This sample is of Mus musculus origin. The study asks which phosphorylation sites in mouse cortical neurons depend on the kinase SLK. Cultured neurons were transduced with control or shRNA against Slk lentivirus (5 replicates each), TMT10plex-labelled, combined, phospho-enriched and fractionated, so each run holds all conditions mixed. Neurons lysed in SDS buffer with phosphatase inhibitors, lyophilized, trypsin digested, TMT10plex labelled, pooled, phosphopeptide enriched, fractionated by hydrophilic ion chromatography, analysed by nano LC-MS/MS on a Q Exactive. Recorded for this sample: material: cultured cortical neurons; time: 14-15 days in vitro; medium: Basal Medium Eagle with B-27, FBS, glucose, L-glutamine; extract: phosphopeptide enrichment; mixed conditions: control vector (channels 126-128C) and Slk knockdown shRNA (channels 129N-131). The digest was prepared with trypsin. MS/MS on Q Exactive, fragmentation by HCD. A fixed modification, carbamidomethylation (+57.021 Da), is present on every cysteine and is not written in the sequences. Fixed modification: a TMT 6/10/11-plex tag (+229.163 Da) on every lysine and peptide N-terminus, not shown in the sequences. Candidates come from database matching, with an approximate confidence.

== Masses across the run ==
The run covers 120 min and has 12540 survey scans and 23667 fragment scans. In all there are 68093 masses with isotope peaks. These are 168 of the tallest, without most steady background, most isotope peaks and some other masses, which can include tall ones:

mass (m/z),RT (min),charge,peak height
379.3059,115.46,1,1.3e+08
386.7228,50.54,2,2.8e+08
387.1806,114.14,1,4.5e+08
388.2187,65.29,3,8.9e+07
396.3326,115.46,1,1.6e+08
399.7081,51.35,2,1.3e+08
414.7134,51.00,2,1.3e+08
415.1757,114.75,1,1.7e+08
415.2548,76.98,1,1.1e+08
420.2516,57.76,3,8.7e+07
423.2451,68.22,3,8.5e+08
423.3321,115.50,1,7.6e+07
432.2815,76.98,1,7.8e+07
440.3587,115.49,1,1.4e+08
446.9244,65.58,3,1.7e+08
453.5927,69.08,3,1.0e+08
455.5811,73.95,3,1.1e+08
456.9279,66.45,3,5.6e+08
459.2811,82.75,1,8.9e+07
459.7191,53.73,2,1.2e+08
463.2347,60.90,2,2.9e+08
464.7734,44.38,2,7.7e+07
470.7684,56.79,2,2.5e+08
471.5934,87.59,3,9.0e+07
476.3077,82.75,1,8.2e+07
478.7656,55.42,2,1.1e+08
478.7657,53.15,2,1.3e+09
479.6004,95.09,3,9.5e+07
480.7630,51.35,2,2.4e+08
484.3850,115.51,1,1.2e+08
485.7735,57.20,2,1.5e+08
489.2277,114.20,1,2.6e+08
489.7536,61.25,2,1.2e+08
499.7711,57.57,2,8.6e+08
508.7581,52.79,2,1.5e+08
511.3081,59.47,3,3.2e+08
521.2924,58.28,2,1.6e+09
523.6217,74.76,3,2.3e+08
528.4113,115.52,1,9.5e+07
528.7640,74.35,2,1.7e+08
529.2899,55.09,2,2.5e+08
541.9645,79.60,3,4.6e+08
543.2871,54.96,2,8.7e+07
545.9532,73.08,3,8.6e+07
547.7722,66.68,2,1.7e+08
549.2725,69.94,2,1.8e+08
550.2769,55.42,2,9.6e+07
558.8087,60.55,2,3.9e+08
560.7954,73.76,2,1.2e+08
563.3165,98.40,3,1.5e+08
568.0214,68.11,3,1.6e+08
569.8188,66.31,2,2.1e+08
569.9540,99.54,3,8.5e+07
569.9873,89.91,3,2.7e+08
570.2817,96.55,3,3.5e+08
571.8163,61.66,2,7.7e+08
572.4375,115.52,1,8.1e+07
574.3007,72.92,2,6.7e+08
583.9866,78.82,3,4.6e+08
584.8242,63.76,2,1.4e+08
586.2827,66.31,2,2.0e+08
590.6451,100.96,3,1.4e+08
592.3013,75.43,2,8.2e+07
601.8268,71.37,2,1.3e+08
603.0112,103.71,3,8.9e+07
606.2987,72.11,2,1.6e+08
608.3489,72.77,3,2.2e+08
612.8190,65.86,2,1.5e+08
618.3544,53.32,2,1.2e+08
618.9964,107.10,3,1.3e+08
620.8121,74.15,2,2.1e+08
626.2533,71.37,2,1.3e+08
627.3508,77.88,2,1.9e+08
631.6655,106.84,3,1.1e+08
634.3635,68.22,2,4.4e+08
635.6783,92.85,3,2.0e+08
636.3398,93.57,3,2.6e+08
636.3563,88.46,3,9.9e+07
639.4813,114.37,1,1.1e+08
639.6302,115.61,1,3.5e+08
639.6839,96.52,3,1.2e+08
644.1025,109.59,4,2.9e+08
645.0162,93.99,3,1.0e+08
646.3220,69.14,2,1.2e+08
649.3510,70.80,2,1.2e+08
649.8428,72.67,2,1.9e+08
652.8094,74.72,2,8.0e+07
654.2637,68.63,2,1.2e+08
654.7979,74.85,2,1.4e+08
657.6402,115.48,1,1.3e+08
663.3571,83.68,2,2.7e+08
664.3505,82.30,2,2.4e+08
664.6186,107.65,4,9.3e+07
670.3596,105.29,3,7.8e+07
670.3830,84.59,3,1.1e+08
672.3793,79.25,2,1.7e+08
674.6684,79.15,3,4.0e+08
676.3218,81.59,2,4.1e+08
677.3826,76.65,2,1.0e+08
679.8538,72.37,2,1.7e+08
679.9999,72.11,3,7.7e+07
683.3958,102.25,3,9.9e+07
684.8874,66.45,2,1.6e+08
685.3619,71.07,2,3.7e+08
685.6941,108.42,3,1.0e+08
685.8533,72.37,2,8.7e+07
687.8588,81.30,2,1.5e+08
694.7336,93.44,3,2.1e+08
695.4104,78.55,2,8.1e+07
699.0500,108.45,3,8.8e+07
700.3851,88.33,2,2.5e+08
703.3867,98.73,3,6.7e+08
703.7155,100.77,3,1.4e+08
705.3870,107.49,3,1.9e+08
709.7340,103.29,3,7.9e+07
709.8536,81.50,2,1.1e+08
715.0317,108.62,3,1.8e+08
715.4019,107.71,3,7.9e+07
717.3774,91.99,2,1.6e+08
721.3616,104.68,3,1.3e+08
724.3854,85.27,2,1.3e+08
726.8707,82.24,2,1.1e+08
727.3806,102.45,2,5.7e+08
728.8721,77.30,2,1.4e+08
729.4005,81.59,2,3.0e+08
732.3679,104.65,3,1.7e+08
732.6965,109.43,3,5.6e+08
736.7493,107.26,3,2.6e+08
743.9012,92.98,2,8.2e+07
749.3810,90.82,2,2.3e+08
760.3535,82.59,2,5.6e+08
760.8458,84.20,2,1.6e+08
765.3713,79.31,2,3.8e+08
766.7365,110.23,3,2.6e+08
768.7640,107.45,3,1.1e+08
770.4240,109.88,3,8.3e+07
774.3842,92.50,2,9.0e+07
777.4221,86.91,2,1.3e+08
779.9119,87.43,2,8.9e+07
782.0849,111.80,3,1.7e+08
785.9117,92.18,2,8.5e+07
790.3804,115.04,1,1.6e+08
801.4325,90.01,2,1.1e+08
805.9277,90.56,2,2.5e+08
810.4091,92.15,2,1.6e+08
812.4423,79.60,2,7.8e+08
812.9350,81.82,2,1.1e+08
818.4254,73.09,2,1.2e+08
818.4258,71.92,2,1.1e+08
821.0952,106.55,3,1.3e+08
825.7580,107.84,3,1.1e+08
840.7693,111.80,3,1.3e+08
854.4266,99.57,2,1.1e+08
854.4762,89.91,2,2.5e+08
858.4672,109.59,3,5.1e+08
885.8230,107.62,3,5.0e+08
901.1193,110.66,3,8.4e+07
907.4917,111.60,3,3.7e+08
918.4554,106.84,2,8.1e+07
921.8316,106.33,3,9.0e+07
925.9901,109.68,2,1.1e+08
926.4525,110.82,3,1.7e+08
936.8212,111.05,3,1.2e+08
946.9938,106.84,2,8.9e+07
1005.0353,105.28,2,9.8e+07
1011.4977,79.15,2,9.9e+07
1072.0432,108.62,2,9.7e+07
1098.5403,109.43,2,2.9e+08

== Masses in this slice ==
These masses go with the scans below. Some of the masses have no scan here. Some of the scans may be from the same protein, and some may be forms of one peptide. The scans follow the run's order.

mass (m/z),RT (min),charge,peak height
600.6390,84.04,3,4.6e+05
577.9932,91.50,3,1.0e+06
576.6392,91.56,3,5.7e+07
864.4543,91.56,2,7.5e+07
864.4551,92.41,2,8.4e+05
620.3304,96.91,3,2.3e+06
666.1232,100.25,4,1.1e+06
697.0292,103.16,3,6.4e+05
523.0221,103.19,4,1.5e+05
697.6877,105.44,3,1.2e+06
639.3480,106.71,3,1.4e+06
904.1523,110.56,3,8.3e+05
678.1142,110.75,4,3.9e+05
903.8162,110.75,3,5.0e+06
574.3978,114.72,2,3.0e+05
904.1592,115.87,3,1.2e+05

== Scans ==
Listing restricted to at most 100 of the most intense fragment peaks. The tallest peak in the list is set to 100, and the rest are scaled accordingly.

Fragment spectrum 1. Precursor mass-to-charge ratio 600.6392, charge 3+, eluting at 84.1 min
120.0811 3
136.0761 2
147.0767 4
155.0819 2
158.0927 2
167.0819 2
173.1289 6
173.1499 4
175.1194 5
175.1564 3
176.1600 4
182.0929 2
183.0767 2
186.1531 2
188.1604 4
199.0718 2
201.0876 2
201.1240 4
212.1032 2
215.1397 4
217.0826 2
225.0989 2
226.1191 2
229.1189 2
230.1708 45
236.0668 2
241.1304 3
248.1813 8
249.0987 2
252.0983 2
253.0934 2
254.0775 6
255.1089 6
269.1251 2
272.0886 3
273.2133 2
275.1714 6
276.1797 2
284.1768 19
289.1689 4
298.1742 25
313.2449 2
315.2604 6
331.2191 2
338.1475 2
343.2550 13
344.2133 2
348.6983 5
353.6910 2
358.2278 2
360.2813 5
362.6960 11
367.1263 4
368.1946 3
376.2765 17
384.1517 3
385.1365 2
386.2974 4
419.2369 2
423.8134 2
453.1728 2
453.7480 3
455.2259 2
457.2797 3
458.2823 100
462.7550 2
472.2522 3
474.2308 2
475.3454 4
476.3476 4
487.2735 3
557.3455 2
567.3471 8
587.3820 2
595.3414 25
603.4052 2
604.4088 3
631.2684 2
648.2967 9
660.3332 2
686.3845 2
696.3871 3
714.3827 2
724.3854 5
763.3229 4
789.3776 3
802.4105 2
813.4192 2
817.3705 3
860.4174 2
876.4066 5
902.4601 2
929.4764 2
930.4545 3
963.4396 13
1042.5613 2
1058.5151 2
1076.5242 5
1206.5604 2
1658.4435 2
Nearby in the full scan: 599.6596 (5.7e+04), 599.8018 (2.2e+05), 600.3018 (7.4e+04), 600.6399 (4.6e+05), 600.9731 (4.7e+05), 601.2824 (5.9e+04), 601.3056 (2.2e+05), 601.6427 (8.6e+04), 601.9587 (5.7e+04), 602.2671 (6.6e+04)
Assignment: LDHELSLDRESEAG 0.99
Protein: DmX-like protein 2 (Dmxl2, Q8BPN8)
Peak annotations:
147.0767  y2
173.1289  internal-LS-CO
183.0767  internal-EA-H2O
199.0718  internal-ES-H2O
201.0876  internal-EA
201.1240  internal-LS
217.0826  internal-ES
225.0989  internal-DH-CO
229.1189  internal-LD
230.1708  intact tag
253.0934  internal-DH
289.1689  b3-H2O++
298.1742  b3++
315.2604  a1
343.2550  b1
353.6910  b4-H2O++
362.6960  b4++
419.2369  b5++
453.7480  b6-H2O++
458.2823  b2
462.7550  b6++
472.2522  internal-SLDR
567.3471  a3
595.3414  b3
631.2684  y6-NH3
648.2967  y6
696.3871  a4
724.3854  b4
763.3229  y7
876.4066  y8
963.4396  y9
1058.5151  y10-H2O
1076.5242  y10

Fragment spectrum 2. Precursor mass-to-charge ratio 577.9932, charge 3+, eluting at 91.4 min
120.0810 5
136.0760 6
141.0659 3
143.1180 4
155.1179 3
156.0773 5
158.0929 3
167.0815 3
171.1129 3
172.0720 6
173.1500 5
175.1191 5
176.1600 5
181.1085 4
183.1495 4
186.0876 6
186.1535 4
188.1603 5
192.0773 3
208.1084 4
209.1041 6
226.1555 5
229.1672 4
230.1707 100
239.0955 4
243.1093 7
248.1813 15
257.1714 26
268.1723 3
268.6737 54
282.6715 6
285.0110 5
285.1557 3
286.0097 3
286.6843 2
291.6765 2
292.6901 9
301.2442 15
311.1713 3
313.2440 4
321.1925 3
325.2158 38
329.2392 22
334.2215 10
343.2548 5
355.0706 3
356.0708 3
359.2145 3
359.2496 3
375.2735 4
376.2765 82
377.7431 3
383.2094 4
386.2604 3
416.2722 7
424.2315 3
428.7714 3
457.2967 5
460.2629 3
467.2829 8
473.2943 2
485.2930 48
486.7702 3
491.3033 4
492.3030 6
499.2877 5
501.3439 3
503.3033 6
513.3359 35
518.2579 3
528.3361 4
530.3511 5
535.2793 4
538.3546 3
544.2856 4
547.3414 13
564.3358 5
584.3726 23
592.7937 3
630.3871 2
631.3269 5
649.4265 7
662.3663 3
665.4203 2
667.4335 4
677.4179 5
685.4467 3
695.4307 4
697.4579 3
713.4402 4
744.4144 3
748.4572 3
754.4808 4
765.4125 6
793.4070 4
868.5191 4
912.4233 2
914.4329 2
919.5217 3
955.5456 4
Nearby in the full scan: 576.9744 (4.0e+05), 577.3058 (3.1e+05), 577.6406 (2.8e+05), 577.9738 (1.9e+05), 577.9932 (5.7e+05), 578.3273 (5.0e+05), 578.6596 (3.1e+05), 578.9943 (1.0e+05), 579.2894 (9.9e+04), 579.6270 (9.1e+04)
Assignment: VSS(+79.97)PIANGLAHK 0.99
Protein: Rho guanine nucleotide exchange factor 26 (Arhgef26, D3YYY8)
Peak annotations:
230.1707  intact tag
243.1093  internal-ANG
257.1714  y2++
285.1557  internal-NGL
292.6901  y3++
301.2442  a1
329.2392  b1
359.2496  y1-NH3
376.2765  y1
377.7431  y5++
416.2722  b2
485.2930  b3-H3PO4
513.3359  y2
584.3726  y3
695.4307  b5-H3PO4
697.4579  y4
754.4808  y5
765.4125  a5
793.4070  b5
868.5191  y6

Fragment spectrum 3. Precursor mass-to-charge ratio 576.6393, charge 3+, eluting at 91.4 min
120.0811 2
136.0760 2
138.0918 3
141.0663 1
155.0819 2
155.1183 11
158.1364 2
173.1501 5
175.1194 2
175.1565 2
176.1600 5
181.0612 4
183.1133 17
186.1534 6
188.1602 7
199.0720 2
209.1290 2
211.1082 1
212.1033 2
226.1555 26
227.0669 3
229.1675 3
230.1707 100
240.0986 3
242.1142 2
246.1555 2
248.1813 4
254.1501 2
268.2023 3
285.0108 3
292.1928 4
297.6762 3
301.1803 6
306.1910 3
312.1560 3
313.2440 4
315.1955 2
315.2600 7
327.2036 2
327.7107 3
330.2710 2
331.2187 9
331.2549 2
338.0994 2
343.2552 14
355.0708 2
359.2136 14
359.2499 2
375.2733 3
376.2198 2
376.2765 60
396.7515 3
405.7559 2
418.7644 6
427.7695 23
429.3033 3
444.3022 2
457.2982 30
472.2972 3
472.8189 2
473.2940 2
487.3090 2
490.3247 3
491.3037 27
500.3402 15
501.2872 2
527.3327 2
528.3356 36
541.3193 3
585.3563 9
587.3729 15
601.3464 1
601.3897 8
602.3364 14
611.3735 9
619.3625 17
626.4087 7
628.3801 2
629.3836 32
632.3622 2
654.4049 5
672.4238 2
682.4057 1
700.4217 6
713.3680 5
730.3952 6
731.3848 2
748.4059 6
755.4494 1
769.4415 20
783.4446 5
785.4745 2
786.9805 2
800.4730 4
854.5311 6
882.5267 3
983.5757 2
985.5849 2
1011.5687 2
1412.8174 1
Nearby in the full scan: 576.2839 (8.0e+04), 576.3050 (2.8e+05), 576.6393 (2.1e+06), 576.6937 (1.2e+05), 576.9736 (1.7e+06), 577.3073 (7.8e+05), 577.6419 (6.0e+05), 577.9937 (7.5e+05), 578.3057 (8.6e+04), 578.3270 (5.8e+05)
Assignment: LNATAS(+79.97)LEQDK 0.99
Protein: Wolframin (Wfs1, P56695)
Peak annotations:
230.1707  intact tag
246.1555  y2++
301.1803  y3-H2O++
315.2600  a1
343.2552  b1
359.2499  y1-NH3
376.2765  y1
429.3033  a2
457.2982  b2
473.2940  y2-H2O
491.3037  y2
500.3402  a3
528.3356  b3
601.3464  y3-H2O
601.3897  a4
602.3364  y3-NH3
611.3735  b4-H2O
619.3625  y3
629.3836  b4
672.4238  a5
682.4057  b5-H2O
700.4217  b5
730.3952  y4-H2O
731.3848  y4-NH3
748.4059  y4
769.4415  b6-H3PO4
882.5267  b7-H3PO4
1011.5687  b8-H3PO4

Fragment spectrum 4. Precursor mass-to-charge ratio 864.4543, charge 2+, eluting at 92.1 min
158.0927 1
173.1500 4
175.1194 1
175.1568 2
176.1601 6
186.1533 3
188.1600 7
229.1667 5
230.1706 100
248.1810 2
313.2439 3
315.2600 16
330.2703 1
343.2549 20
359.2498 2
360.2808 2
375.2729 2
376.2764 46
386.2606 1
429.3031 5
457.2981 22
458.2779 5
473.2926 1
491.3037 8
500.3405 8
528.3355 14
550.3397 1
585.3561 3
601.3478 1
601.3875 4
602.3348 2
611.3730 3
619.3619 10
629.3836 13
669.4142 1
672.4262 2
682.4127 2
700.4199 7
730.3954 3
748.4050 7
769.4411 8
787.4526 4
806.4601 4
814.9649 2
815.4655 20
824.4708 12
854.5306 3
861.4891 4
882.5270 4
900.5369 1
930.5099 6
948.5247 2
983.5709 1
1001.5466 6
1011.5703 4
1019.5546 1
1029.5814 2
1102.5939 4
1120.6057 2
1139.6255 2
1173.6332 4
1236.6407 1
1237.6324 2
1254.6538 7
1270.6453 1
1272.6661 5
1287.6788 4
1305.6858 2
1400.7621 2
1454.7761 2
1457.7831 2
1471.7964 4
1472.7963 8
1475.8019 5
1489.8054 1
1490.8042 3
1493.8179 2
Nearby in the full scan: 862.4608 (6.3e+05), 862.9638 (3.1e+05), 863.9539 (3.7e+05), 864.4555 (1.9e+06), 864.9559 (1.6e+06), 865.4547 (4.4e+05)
The same neutral mass as scan 3, at another charge. Recurring here: scan 3's b2, b3, b4, b5, y1, y2, y3 and y4.
Assignment: LNATAS(+79.97)LEQDK 0.99
Protein: Wolframin (Wfs1, P56695)
Peak annotations:
230.1706  intact tag
315.2600  a1
343.2549  b1
359.2498  y1-NH3
376.2764  y1
429.3031  a2
457.2981  b2
473.2926  y2-H2O
491.3037  y2
500.3405  a3
528.3355  b3
601.3478  y3-H2O
601.3875  a4
602.3348  y3-NH3
611.3730  b4-H2O
619.3619  y3
629.3836  b4
672.4262  a5
682.4127  b5-H2O
700.4199  b5
730.3954  y4-H2O
748.4050  y4
769.4411  b6-H3PO4
815.4655  parent-H3PO4++
861.4891  y5
882.5270  b7-H3PO4
930.5099  y6-H3PO4
1001.5466  y7-H3PO4
1011.5703  b8-H3PO4
1102.5939  y8-H3PO4
1139.6255  b9-H3PO4
1173.6332  y9-H3PO4
1254.6538  b10-H3PO4
1287.6788  y10-H3PO4

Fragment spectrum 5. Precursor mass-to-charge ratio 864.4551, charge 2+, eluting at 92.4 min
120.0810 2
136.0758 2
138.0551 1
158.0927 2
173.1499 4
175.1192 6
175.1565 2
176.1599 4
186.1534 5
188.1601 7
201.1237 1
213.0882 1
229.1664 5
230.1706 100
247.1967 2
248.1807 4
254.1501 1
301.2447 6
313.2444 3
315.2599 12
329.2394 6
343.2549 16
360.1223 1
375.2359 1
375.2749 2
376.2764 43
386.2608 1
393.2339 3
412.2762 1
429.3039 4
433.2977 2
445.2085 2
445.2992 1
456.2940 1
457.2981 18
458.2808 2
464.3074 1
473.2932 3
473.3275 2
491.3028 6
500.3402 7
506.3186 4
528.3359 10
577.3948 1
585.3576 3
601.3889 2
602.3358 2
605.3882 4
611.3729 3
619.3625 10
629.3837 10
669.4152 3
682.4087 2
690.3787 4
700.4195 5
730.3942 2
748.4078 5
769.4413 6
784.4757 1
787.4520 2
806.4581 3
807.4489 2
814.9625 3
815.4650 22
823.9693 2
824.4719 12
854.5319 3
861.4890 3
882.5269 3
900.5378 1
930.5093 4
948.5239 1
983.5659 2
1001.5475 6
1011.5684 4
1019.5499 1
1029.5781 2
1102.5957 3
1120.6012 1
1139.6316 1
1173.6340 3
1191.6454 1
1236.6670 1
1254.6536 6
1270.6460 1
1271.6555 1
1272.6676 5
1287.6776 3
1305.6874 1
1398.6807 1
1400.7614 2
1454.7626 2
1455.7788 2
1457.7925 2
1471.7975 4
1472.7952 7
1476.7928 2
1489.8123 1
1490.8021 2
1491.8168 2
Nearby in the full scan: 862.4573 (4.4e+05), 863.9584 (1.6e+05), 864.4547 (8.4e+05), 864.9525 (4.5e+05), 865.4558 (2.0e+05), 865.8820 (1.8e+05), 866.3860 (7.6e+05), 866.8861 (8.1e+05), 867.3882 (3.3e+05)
Same neutral mass as scan 3, at another charge. Shared peaks include that scan's b2, b3, b4, b5, y1, y2, y3 and y4.
Assignment: LNATAS(+79.97)LEQDK 0.99
Protein: Wolframin (Wfs1, P56695)
Peak annotations:
230.1706  intact tag
315.2599  a1
343.2549  b1
376.2764  y1
429.3039  a2
457.2981  b2
473.2932  y2-H2O
491.3028  y2
500.3402  a3
528.3359  b3
601.3889  a4
602.3358  y3-NH3
611.3729  b4-H2O
619.3625  y3
629.3837  b4
682.4087  b5-H2O
700.4195  b5
730.3942  y4-H2O
748.4078  y4
769.4413  b6-H3PO4
815.4650  parent-H3PO4++
861.4890  y5
882.5269  b7-H3PO4
930.5093  y6-H3PO4
1001.5475  y7-H3PO4
1011.5684  b8-H3PO4
1102.5957  y8-H3PO4
1139.6316  b9-H3PO4
1173.6340  y9-H3PO4
1254.6536  b10-H3PO4
1287.6776  y10-H3PO4

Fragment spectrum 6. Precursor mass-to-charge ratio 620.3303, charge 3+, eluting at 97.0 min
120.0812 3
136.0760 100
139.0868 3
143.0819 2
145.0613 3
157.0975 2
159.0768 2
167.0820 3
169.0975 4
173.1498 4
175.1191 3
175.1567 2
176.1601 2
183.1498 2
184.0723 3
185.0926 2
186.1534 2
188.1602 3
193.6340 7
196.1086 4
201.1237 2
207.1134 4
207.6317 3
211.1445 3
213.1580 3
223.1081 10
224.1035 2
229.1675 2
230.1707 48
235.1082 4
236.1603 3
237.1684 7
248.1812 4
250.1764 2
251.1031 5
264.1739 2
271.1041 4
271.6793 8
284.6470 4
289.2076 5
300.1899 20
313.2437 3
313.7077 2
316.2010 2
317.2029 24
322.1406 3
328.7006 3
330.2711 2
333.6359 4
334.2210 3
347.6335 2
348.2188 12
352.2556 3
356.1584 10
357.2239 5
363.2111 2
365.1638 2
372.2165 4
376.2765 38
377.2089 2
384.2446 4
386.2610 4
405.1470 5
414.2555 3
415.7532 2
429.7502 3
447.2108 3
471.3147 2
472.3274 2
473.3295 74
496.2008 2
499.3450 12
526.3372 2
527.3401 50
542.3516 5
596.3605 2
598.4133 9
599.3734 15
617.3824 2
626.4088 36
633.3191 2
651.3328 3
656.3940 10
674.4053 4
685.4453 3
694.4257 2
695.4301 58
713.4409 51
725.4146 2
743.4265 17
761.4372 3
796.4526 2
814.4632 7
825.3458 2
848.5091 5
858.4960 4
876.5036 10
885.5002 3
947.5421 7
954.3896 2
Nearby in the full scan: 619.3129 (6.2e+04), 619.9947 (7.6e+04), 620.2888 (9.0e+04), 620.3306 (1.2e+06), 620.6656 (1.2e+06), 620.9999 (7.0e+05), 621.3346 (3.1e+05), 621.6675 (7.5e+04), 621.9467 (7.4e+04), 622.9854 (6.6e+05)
Assignment: SPLVSYAASGGS(+79.97)PK 0.95
Protein: Rho guanine nucleotide exchange factor 26 (Arhgef26, D3YYY8)
Peak annotations:
136.0760  imm Y
143.0819  internal-AA
145.0613  internal-SG
159.0768  internal-AS
183.1498  internal-PL-CO
207.1134  internal-YA-CO
211.1445  internal-PL
213.1580  internal-LV
223.1081  internal-SY-CO
230.1707  intact tag
235.1082  internal-YA
237.1684  y2++
251.1031  internal-SY
271.6793  y3-H3PO4++
289.2076  a1
300.1899  y4-H3PO4++
317.2029  b1
322.1406  internal-SYA
328.7006  y5-H3PO4++
372.2165  y6-H3PO4++
376.2765  y1
386.2610  a2
414.2555  b2
473.3295  y2
499.3450  a3
527.3401  b3
542.3516  y3-H3PO4
598.4133  a4
599.3734  y4-H3PO4
626.4088  b4
656.3940  y5-H3PO4
685.4453  a5
695.4301  b5-H2O
713.4409  b5
743.4265  y6-H3PO4
814.4632  y7-H3PO4
848.5091  a6
858.4960  b6-H2O
876.5036  b6
885.5002  y8-H3PO4
947.5421  b7

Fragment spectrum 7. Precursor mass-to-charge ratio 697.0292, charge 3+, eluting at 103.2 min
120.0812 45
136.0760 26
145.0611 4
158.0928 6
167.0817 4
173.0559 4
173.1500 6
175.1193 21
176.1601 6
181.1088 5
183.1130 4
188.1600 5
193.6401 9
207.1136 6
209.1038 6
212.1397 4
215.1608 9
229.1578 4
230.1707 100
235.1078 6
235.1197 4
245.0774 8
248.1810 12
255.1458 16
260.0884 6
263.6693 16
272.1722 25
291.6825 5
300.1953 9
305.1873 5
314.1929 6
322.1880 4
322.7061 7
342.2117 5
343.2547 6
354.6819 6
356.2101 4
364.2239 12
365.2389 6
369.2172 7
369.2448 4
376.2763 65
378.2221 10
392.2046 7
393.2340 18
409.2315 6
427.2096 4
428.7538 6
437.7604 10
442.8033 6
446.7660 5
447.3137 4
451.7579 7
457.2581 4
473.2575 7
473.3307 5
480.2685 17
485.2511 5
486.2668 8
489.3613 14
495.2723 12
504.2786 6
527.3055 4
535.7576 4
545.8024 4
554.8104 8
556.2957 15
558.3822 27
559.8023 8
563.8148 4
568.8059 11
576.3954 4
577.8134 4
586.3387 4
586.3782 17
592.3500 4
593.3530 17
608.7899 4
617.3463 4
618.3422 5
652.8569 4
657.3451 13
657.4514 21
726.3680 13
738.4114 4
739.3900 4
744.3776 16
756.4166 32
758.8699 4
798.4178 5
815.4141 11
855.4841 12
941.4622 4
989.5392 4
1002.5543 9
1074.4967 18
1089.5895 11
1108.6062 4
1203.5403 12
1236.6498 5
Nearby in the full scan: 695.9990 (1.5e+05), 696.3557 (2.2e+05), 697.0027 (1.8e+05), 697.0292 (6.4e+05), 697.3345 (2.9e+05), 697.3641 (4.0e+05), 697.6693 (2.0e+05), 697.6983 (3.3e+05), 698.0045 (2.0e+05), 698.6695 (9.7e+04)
Assignment: RAS(+79.97)TQFSFVYLAHPR 0.95
Protein: DmX-like protein 2 (Dmxl2, Q8BPN8)
Peak annotations:
120.0812  imm F
136.0760  imm Y
158.0928  y1-NH3
175.1193  y1
193.6401  b1++
229.1578  b2++
230.1707  intact tag
255.1458  y2-NH3
263.6693  b3-H3PO4++
272.1722  y2
314.1929  b4-H3PO4++
322.1880  internal-LAH
378.2221  b5-H3PO4++
392.2046  y3-NH3
409.2315  y3
427.2096  b5++
451.7579  b6-H3PO4++
480.2685  y4
485.2511  internal-YLAH
495.2723  b7-H3PO4++
568.8059  b8-H3PO4++
593.3530  y5
608.7899  b8-H2O++
618.3422  b9-H3PO4++
739.3900  y6-NH3
756.4166  y6
855.4841  y7
989.5392  b7-H3PO4
1002.5543  y8
1089.5895  y9
1236.6498  y10

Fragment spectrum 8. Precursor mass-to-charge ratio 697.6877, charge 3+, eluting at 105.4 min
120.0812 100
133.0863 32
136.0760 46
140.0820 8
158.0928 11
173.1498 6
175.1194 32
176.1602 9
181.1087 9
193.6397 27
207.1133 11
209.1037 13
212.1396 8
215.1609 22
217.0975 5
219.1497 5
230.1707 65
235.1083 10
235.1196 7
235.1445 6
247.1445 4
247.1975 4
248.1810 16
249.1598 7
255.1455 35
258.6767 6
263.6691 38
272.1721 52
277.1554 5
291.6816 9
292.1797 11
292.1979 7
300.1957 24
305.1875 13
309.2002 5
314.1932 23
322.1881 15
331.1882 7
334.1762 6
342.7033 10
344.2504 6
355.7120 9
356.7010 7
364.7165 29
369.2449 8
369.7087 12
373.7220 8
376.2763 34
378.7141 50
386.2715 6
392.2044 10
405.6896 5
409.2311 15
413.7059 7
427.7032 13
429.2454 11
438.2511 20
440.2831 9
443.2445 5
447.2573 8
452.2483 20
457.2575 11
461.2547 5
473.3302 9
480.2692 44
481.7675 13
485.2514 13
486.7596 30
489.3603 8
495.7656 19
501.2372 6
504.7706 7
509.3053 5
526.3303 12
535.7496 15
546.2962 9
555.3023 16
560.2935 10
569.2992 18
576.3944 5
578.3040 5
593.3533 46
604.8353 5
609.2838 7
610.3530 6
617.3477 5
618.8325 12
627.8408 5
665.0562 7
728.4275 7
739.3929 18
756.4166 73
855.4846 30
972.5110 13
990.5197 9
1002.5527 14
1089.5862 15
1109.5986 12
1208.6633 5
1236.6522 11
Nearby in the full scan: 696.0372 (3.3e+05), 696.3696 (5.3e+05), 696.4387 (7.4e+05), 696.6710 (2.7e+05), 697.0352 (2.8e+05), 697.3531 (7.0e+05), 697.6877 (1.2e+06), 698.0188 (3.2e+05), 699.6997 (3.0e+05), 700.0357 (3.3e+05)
Assignment: RAS(+79.97)TQ(+0.98)FSFVYLAHPR at M+1 0.90
Protein: DmX-like protein 2 (Dmxl2, Q8BPN8)
Peak annotations:
120.0812  imm F
136.0760  imm Y
158.0928  y1-NH3
175.1194  y1
181.1087  internal-AH-CO
193.6397  b1++
207.1133  internal-FS-CO
209.1037  internal-AH
217.0975  internal-FS-H2O
219.1497  internal-FV-CO
230.1707  intact tag
235.1083  internal-FS
235.1196  internal-HP
247.1445  internal-FV
249.1598  internal-YL-CO
255.1455  y2-NH3
263.6691  b3-H3PO4++
272.1721  y2
277.1554  internal-YL
314.1932  b4-H3PO4++
322.1881  internal-LAH
334.1762  internal-SFV
378.7141  y6++
386.2715  b1
392.2044  y3-NH3
409.2311  y3
427.7032  b5++
440.2831  b2-NH3
452.2483  b6-H3PO4++
480.2692  y4
485.2514  internal-YLAH
495.7656  b7-H3PO4++
501.2372  b6++
526.3303  b3-H3PO4
535.7496  b7-H2O++
569.2992  b8-H3PO4++
593.3533  y5
609.2838  b8-H2O++
618.8325  y10++
739.3929  y6-NH3
756.4166  y6
855.4846  y7
990.5197  b7-H3PO4
1002.5527  y8
1089.5862  y9
1236.6522  y10

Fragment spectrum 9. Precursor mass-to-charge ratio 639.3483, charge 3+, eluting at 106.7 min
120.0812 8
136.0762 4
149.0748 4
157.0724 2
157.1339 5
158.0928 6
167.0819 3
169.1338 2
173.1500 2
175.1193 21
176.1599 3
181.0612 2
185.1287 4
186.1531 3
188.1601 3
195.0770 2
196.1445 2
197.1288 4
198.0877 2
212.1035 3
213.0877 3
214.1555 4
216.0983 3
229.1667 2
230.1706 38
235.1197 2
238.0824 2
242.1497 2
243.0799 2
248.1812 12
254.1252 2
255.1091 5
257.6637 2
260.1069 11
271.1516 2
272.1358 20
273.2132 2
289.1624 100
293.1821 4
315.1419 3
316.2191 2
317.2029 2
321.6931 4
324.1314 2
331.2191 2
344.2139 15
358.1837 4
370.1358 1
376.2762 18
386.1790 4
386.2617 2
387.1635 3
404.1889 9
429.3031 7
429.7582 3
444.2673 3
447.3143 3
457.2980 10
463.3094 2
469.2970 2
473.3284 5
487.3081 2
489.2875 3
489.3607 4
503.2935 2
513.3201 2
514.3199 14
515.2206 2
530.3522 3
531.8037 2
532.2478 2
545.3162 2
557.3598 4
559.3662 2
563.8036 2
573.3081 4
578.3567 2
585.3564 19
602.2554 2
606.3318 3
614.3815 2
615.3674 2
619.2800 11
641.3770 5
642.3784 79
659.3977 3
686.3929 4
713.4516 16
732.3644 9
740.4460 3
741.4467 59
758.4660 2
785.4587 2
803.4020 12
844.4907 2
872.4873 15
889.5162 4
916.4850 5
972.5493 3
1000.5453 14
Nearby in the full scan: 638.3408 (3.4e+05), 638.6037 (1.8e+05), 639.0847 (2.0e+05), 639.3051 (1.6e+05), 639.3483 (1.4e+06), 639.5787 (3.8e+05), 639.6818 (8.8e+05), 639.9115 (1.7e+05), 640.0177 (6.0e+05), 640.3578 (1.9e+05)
Assignment: NIGAGVMQIAISQDNR 0.99
Protein: DmX-like protein 2 (Dmxl2, Q8BPN8)
Peak annotations:
157.1339  internal-IA-CO
158.0928  y1-NH3
175.1193  y1
185.1287  internal-IA
198.0877  internal-SQ-H2O
214.1555  internal-QI-CO
216.0983  internal-SQ
230.1706  intact tag
242.1497  internal-QI
260.1069  internal-MQ
271.1516  y2-H2O
272.1358  y2-NH3
289.1624  y2
316.2191  a1
344.2139  b1
386.1790  y3-H2O
387.1635  y3-NH3
404.1889  y3
429.3031  a2
457.2980  b2
514.3199  b3
515.2206  y4-NH3
532.2478  y4
557.3598  a4
585.3564  b4
602.2554  y5-NH3
614.3815  a5
619.2800  y5
642.3784  b5
713.4516  a6
732.3644  y6
741.4467  b6
803.4020  y7
844.4907  a7
872.4873  b7
916.4850  y8
972.5493  a8
1000.5453  b8

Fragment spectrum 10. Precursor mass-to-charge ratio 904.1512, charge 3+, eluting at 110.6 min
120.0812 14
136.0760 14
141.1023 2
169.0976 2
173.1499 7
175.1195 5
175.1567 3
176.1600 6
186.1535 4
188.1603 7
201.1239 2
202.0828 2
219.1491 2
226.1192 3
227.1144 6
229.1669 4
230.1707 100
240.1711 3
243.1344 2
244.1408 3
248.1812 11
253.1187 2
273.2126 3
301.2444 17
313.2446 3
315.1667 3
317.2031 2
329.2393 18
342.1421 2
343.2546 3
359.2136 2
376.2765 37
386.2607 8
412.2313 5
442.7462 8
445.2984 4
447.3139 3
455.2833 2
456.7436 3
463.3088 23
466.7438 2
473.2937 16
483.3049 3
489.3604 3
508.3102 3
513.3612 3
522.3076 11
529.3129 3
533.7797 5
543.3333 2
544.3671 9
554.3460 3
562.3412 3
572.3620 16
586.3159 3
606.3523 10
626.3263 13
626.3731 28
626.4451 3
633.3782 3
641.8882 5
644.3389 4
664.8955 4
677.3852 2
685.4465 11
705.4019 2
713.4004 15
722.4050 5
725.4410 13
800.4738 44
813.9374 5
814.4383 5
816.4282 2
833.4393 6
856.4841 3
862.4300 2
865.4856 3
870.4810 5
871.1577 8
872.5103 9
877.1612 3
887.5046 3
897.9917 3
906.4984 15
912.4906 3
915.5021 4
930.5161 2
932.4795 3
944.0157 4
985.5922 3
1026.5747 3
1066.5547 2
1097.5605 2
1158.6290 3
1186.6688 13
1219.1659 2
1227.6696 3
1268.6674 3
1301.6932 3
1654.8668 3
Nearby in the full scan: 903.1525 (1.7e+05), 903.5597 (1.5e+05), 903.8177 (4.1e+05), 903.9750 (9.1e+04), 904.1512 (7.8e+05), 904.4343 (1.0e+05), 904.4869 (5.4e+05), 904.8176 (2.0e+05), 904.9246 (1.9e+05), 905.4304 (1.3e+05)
Assignment: VGSVLDSRVS(+79.97)VDSNLFVYSK at M+1 0.99
Protein: DmX-like protein 2 (Dmxl2, Q8BPN8)
Peak annotations:
120.0812  imm F
136.0760  imm Y
202.0828  internal-SN
230.1707  intact tag
244.1408  internal-SR
301.2444  a1
315.1667  internal-SNL
329.2393  b1
376.2765  y1
386.2607  b2
445.2984  a3
455.2833  b3-H2O
463.3088  y2
473.2937  b3
522.3076  b8++
544.3671  a4
554.3460  b4-H2O
572.3620  b4
606.3523  b10-H3PO4++
626.3731  y3
685.4465  b5
713.4004  b12-H3PO4++
725.4410  y4
800.4738  b6
813.9374  b14-H3PO4++
814.4383  b14-H3PO4++ isotope
870.4810  b15-H3PO4++
871.1577  parent-H3PO4+++
872.5103  y5
887.5046  b7
906.4984  y14-H3PO4++
944.0157  b16-H3PO4++
985.5922  y6
1026.5747  b8-NH3
1186.6688  y8
1301.6932  y9

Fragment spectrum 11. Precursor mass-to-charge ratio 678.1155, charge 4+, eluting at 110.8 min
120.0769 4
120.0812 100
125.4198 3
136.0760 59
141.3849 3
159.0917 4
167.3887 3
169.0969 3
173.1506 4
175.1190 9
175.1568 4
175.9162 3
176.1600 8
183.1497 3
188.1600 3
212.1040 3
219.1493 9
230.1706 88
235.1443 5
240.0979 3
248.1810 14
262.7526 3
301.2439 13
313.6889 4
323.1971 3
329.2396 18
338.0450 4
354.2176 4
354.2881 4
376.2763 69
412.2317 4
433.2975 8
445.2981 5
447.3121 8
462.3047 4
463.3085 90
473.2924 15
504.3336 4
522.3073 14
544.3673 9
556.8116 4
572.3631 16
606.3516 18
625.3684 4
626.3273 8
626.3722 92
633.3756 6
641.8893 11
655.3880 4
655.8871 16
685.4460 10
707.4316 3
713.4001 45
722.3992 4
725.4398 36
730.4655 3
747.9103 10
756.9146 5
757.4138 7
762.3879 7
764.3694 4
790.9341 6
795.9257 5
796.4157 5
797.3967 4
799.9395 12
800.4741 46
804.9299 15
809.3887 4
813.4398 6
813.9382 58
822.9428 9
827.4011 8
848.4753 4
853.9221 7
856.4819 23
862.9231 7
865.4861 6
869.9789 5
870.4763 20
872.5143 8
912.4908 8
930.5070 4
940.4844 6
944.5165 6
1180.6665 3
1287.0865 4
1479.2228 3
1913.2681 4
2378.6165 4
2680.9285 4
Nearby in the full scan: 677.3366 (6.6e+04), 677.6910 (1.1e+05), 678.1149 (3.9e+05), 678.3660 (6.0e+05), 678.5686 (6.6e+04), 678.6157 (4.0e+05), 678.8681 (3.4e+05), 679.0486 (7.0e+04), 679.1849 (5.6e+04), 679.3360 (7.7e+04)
Assignment: VGSVLDSRVS(+79.97)VDSNLFVYSK 0.98
Protein: DmX-like protein 2 (Dmxl2, Q8BPN8)
Peak annotations:
120.0812  imm F
136.0760  imm Y
230.1706  intact tag
301.2439  a1
313.6889  y3++
329.2396  b1
354.2176  y4-H2O++
376.2763  y1
445.2981  a3
463.3085  y2
473.2924  b3
522.3073  b8++
544.3673  a4
572.3631  b4
606.3516  b10-H3PO4++
626.3722  y3
655.8871  b11-H3PO4++
685.4460  b5
707.4316  y4-H2O
713.4001  b12-H3PO4++
725.4398  y4
756.9146  b13-H3PO4++
757.4138  b13-H3PO4++ isotope
762.3879  b12++
797.3967  b13-NH3++
800.4741  b6
813.9382  b14-H3PO4++
853.9221  b14-H2O++
862.9231  b14++
870.4763  b15-H3PO4++
872.5143  y5

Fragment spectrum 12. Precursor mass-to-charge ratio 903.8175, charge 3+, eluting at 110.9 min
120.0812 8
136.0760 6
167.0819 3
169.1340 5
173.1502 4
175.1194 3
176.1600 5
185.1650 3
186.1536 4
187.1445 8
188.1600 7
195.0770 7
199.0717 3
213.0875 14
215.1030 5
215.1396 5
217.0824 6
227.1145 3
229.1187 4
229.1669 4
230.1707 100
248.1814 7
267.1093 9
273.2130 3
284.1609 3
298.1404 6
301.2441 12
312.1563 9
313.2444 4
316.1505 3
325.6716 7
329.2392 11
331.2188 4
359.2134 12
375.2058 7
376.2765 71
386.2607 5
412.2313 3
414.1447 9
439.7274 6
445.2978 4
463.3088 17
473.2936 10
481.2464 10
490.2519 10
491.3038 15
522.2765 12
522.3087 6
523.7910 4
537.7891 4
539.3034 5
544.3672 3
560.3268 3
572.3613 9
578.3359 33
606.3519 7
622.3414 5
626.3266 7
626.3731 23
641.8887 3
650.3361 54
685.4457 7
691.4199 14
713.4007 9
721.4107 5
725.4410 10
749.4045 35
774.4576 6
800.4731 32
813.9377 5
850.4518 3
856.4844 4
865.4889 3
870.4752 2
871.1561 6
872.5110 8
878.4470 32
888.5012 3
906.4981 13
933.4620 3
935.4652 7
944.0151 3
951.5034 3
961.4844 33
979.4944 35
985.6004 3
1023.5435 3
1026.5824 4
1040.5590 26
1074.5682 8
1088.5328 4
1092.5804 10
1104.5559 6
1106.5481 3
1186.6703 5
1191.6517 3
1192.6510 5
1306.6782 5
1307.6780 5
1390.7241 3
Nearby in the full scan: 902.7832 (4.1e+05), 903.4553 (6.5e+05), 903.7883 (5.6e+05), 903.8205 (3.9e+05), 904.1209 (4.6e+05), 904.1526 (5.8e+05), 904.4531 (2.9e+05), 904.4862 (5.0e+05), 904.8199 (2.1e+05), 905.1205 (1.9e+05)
Same neutral mass as scan 11, in a different charge state and at about the same time. Shared peaks include scan 11's b5, b6, b8++, y1, y2, y3, y4 and y5.
Assignment: VGSVLDSRVS(+79.97)VDSNLFVYSK 0.85 / VGSVLDS(+79.97)RVSVDSNLFVYSK 0.10
The doubt is over which residue is modified.
Protein: DmX-like protein 2 (Dmxl2, Q8BPN8)
Peak annotations under the best match:
120.0812  imm F
136.0760  imm Y
230.1707  intact tag
298.1404  internal-LDS-H2O
301.2441  a1
316.1505  internal-LDS
329.2392  b1
375.2058  internal-NLF
376.2765  y1
386.2607  b2
445.2978  a3
463.3088  y2
473.2936  b3
522.3087  b8++
544.3672  a4
572.3613  b4
606.3519  b10-H3PO4++
626.3731  y3
685.4457  b5
713.4007  b12-H3PO4++
725.4410  y4
800.4731  b6
813.9377  b14-H3PO4++
870.4752  b15-H3PO4++
871.1561  parent-H3PO4+++
872.5110  y5
906.4981  y14-H3PO4++
944.0151  b16-H3PO4++
985.6004  y6
1026.5824  b8-NH3
1186.6703  y8
1390.7241  b11-H2O

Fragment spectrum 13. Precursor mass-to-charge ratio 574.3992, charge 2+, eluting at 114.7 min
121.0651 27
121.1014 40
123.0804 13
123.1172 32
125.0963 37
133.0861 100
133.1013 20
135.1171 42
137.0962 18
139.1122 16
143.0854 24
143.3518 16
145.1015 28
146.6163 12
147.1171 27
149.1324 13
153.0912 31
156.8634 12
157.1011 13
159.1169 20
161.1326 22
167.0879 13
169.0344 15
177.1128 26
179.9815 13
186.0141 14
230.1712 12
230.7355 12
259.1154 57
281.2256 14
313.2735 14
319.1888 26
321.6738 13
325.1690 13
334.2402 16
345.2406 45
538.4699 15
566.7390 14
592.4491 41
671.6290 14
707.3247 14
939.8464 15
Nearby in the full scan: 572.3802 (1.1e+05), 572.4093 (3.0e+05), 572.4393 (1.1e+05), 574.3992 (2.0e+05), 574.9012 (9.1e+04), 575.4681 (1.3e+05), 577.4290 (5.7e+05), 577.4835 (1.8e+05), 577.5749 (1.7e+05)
Assignment: no peptide assigned

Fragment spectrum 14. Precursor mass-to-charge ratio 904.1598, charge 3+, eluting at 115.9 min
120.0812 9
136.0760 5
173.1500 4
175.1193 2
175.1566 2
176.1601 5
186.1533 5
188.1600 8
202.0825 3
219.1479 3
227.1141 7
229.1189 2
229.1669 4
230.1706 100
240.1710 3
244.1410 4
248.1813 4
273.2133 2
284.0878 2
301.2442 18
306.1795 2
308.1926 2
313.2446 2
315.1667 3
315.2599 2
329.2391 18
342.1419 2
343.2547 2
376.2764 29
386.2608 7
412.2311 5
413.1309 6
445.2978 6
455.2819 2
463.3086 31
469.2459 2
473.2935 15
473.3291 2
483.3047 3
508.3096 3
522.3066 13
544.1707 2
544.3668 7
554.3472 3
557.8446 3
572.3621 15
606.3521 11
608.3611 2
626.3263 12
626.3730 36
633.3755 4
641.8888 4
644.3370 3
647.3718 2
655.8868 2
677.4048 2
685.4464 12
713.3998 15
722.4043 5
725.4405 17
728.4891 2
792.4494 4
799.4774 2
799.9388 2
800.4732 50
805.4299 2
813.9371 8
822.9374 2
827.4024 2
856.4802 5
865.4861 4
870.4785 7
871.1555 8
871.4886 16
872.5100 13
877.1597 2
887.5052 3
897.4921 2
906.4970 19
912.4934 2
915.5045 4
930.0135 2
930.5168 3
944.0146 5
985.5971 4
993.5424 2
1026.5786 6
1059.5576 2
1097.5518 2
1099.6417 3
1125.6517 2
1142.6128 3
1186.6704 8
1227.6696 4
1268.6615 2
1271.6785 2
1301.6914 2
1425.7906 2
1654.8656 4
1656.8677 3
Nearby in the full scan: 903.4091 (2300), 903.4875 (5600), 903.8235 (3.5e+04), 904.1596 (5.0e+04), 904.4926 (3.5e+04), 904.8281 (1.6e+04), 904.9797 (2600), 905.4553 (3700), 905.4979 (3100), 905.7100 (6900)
Assignment: VGSVLDSRVS(+79.97)VDSNLFVYSK at M+1 0.90
Protein: DmX-like protein 2 (Dmxl2, Q8BPN8)
Peak annotations:
120.0812  imm F
136.0760  imm Y
202.0825  internal-SN
229.1189  internal-LD
230.1706  intact tag
244.1410  internal-SR
301.2442  a1
315.1667  internal-SNL
329.2391  b1
376.2764  y1
386.2608  b2
445.2978  a3
455.2819  b3-H2O
463.3086  y2
473.2935  b3
522.3066  b8++
544.3668  a4
554.3472  b4-H2O
572.3621  b4
606.3521  b10-H3PO4++
608.3611  y3-H2O
626.3730  y3
655.8868  b11-H3PO4++
685.4464  b5
713.3998  b12-H3PO4++
725.4405  y4
800.4732  b6
813.9371  b14-H3PO4++
870.4785  b15-H3PO4++
871.1555  parent-H3PO4+++
871.4886  parent-H3PO4+++ isotope
872.5100  y5
887.5052  b7
906.4970  y14-H3PO4++
944.0146  b16-H3PO4++
985.5971  y6
993.5424  b17-H3PO4++
1026.5786  b8-NH3
1099.6417  y7
1125.6517  b9-NH3
1186.6704  y8
1301.6914  y9
1425.7906  b12-H3PO4

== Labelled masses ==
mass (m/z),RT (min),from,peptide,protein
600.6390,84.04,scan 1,LDHELSLDRESEAG,Dmxl2
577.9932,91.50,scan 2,VSS(+79.97)PIANGLAHK,Arhgef26
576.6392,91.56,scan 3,LNATAS(+79.97)LEQDK,Wfs1
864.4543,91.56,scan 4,LNATAS(+79.97)LEQDK,Wfs1
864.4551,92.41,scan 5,LNATAS(+79.97)LEQDK,Wfs1
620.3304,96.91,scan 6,SPLVSYAASGGS(+79.97)PK,Arhgef26
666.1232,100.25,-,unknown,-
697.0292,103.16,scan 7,RAS(+79.97)TQFSFVYLAHPR,Dmxl2
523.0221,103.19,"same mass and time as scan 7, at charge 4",RAS(+79.97)TQFSFVYLAHPR,Dmxl2
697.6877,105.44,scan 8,RAS(+79.97)TQ(+0.98)FSFVYLAHPR at M+1,Dmxl2
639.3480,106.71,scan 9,NIGAGVMQIAISQDNR,Dmxl2
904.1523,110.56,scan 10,VGSVLDSRVS(+79.97)VDSNLFVYSK at M+1,Dmxl2
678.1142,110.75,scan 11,VGSVLDSRVS(+79.97)VDSNLFVYSK,Dmxl2
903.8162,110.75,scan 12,VGSVLDSRVS(+79.97)VDSNLFVYSK (site uncertain),Dmxl2
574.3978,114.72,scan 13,unknown,-
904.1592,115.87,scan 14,VGSVLDSRVS(+79.97)VDSNLFVYSK at M+1,Dmxl2

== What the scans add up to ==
- Scans 1, 7, 8, 9, 10, 11, 12 and 14: 4 peptides of DmX-like protein 2 (Dmxl2, Q8BPN8). These scans cover residues 219-233, 446-459, 1132-1151 and 2988-3003 of its 3032 residues.
- Scans 2 and 6: 2 peptides of Rho guanine nucleotide exchange factor 26 (Arhgef26, D3YYY8). These scans cover residues 112-125 and 166-177 of its 869 residues.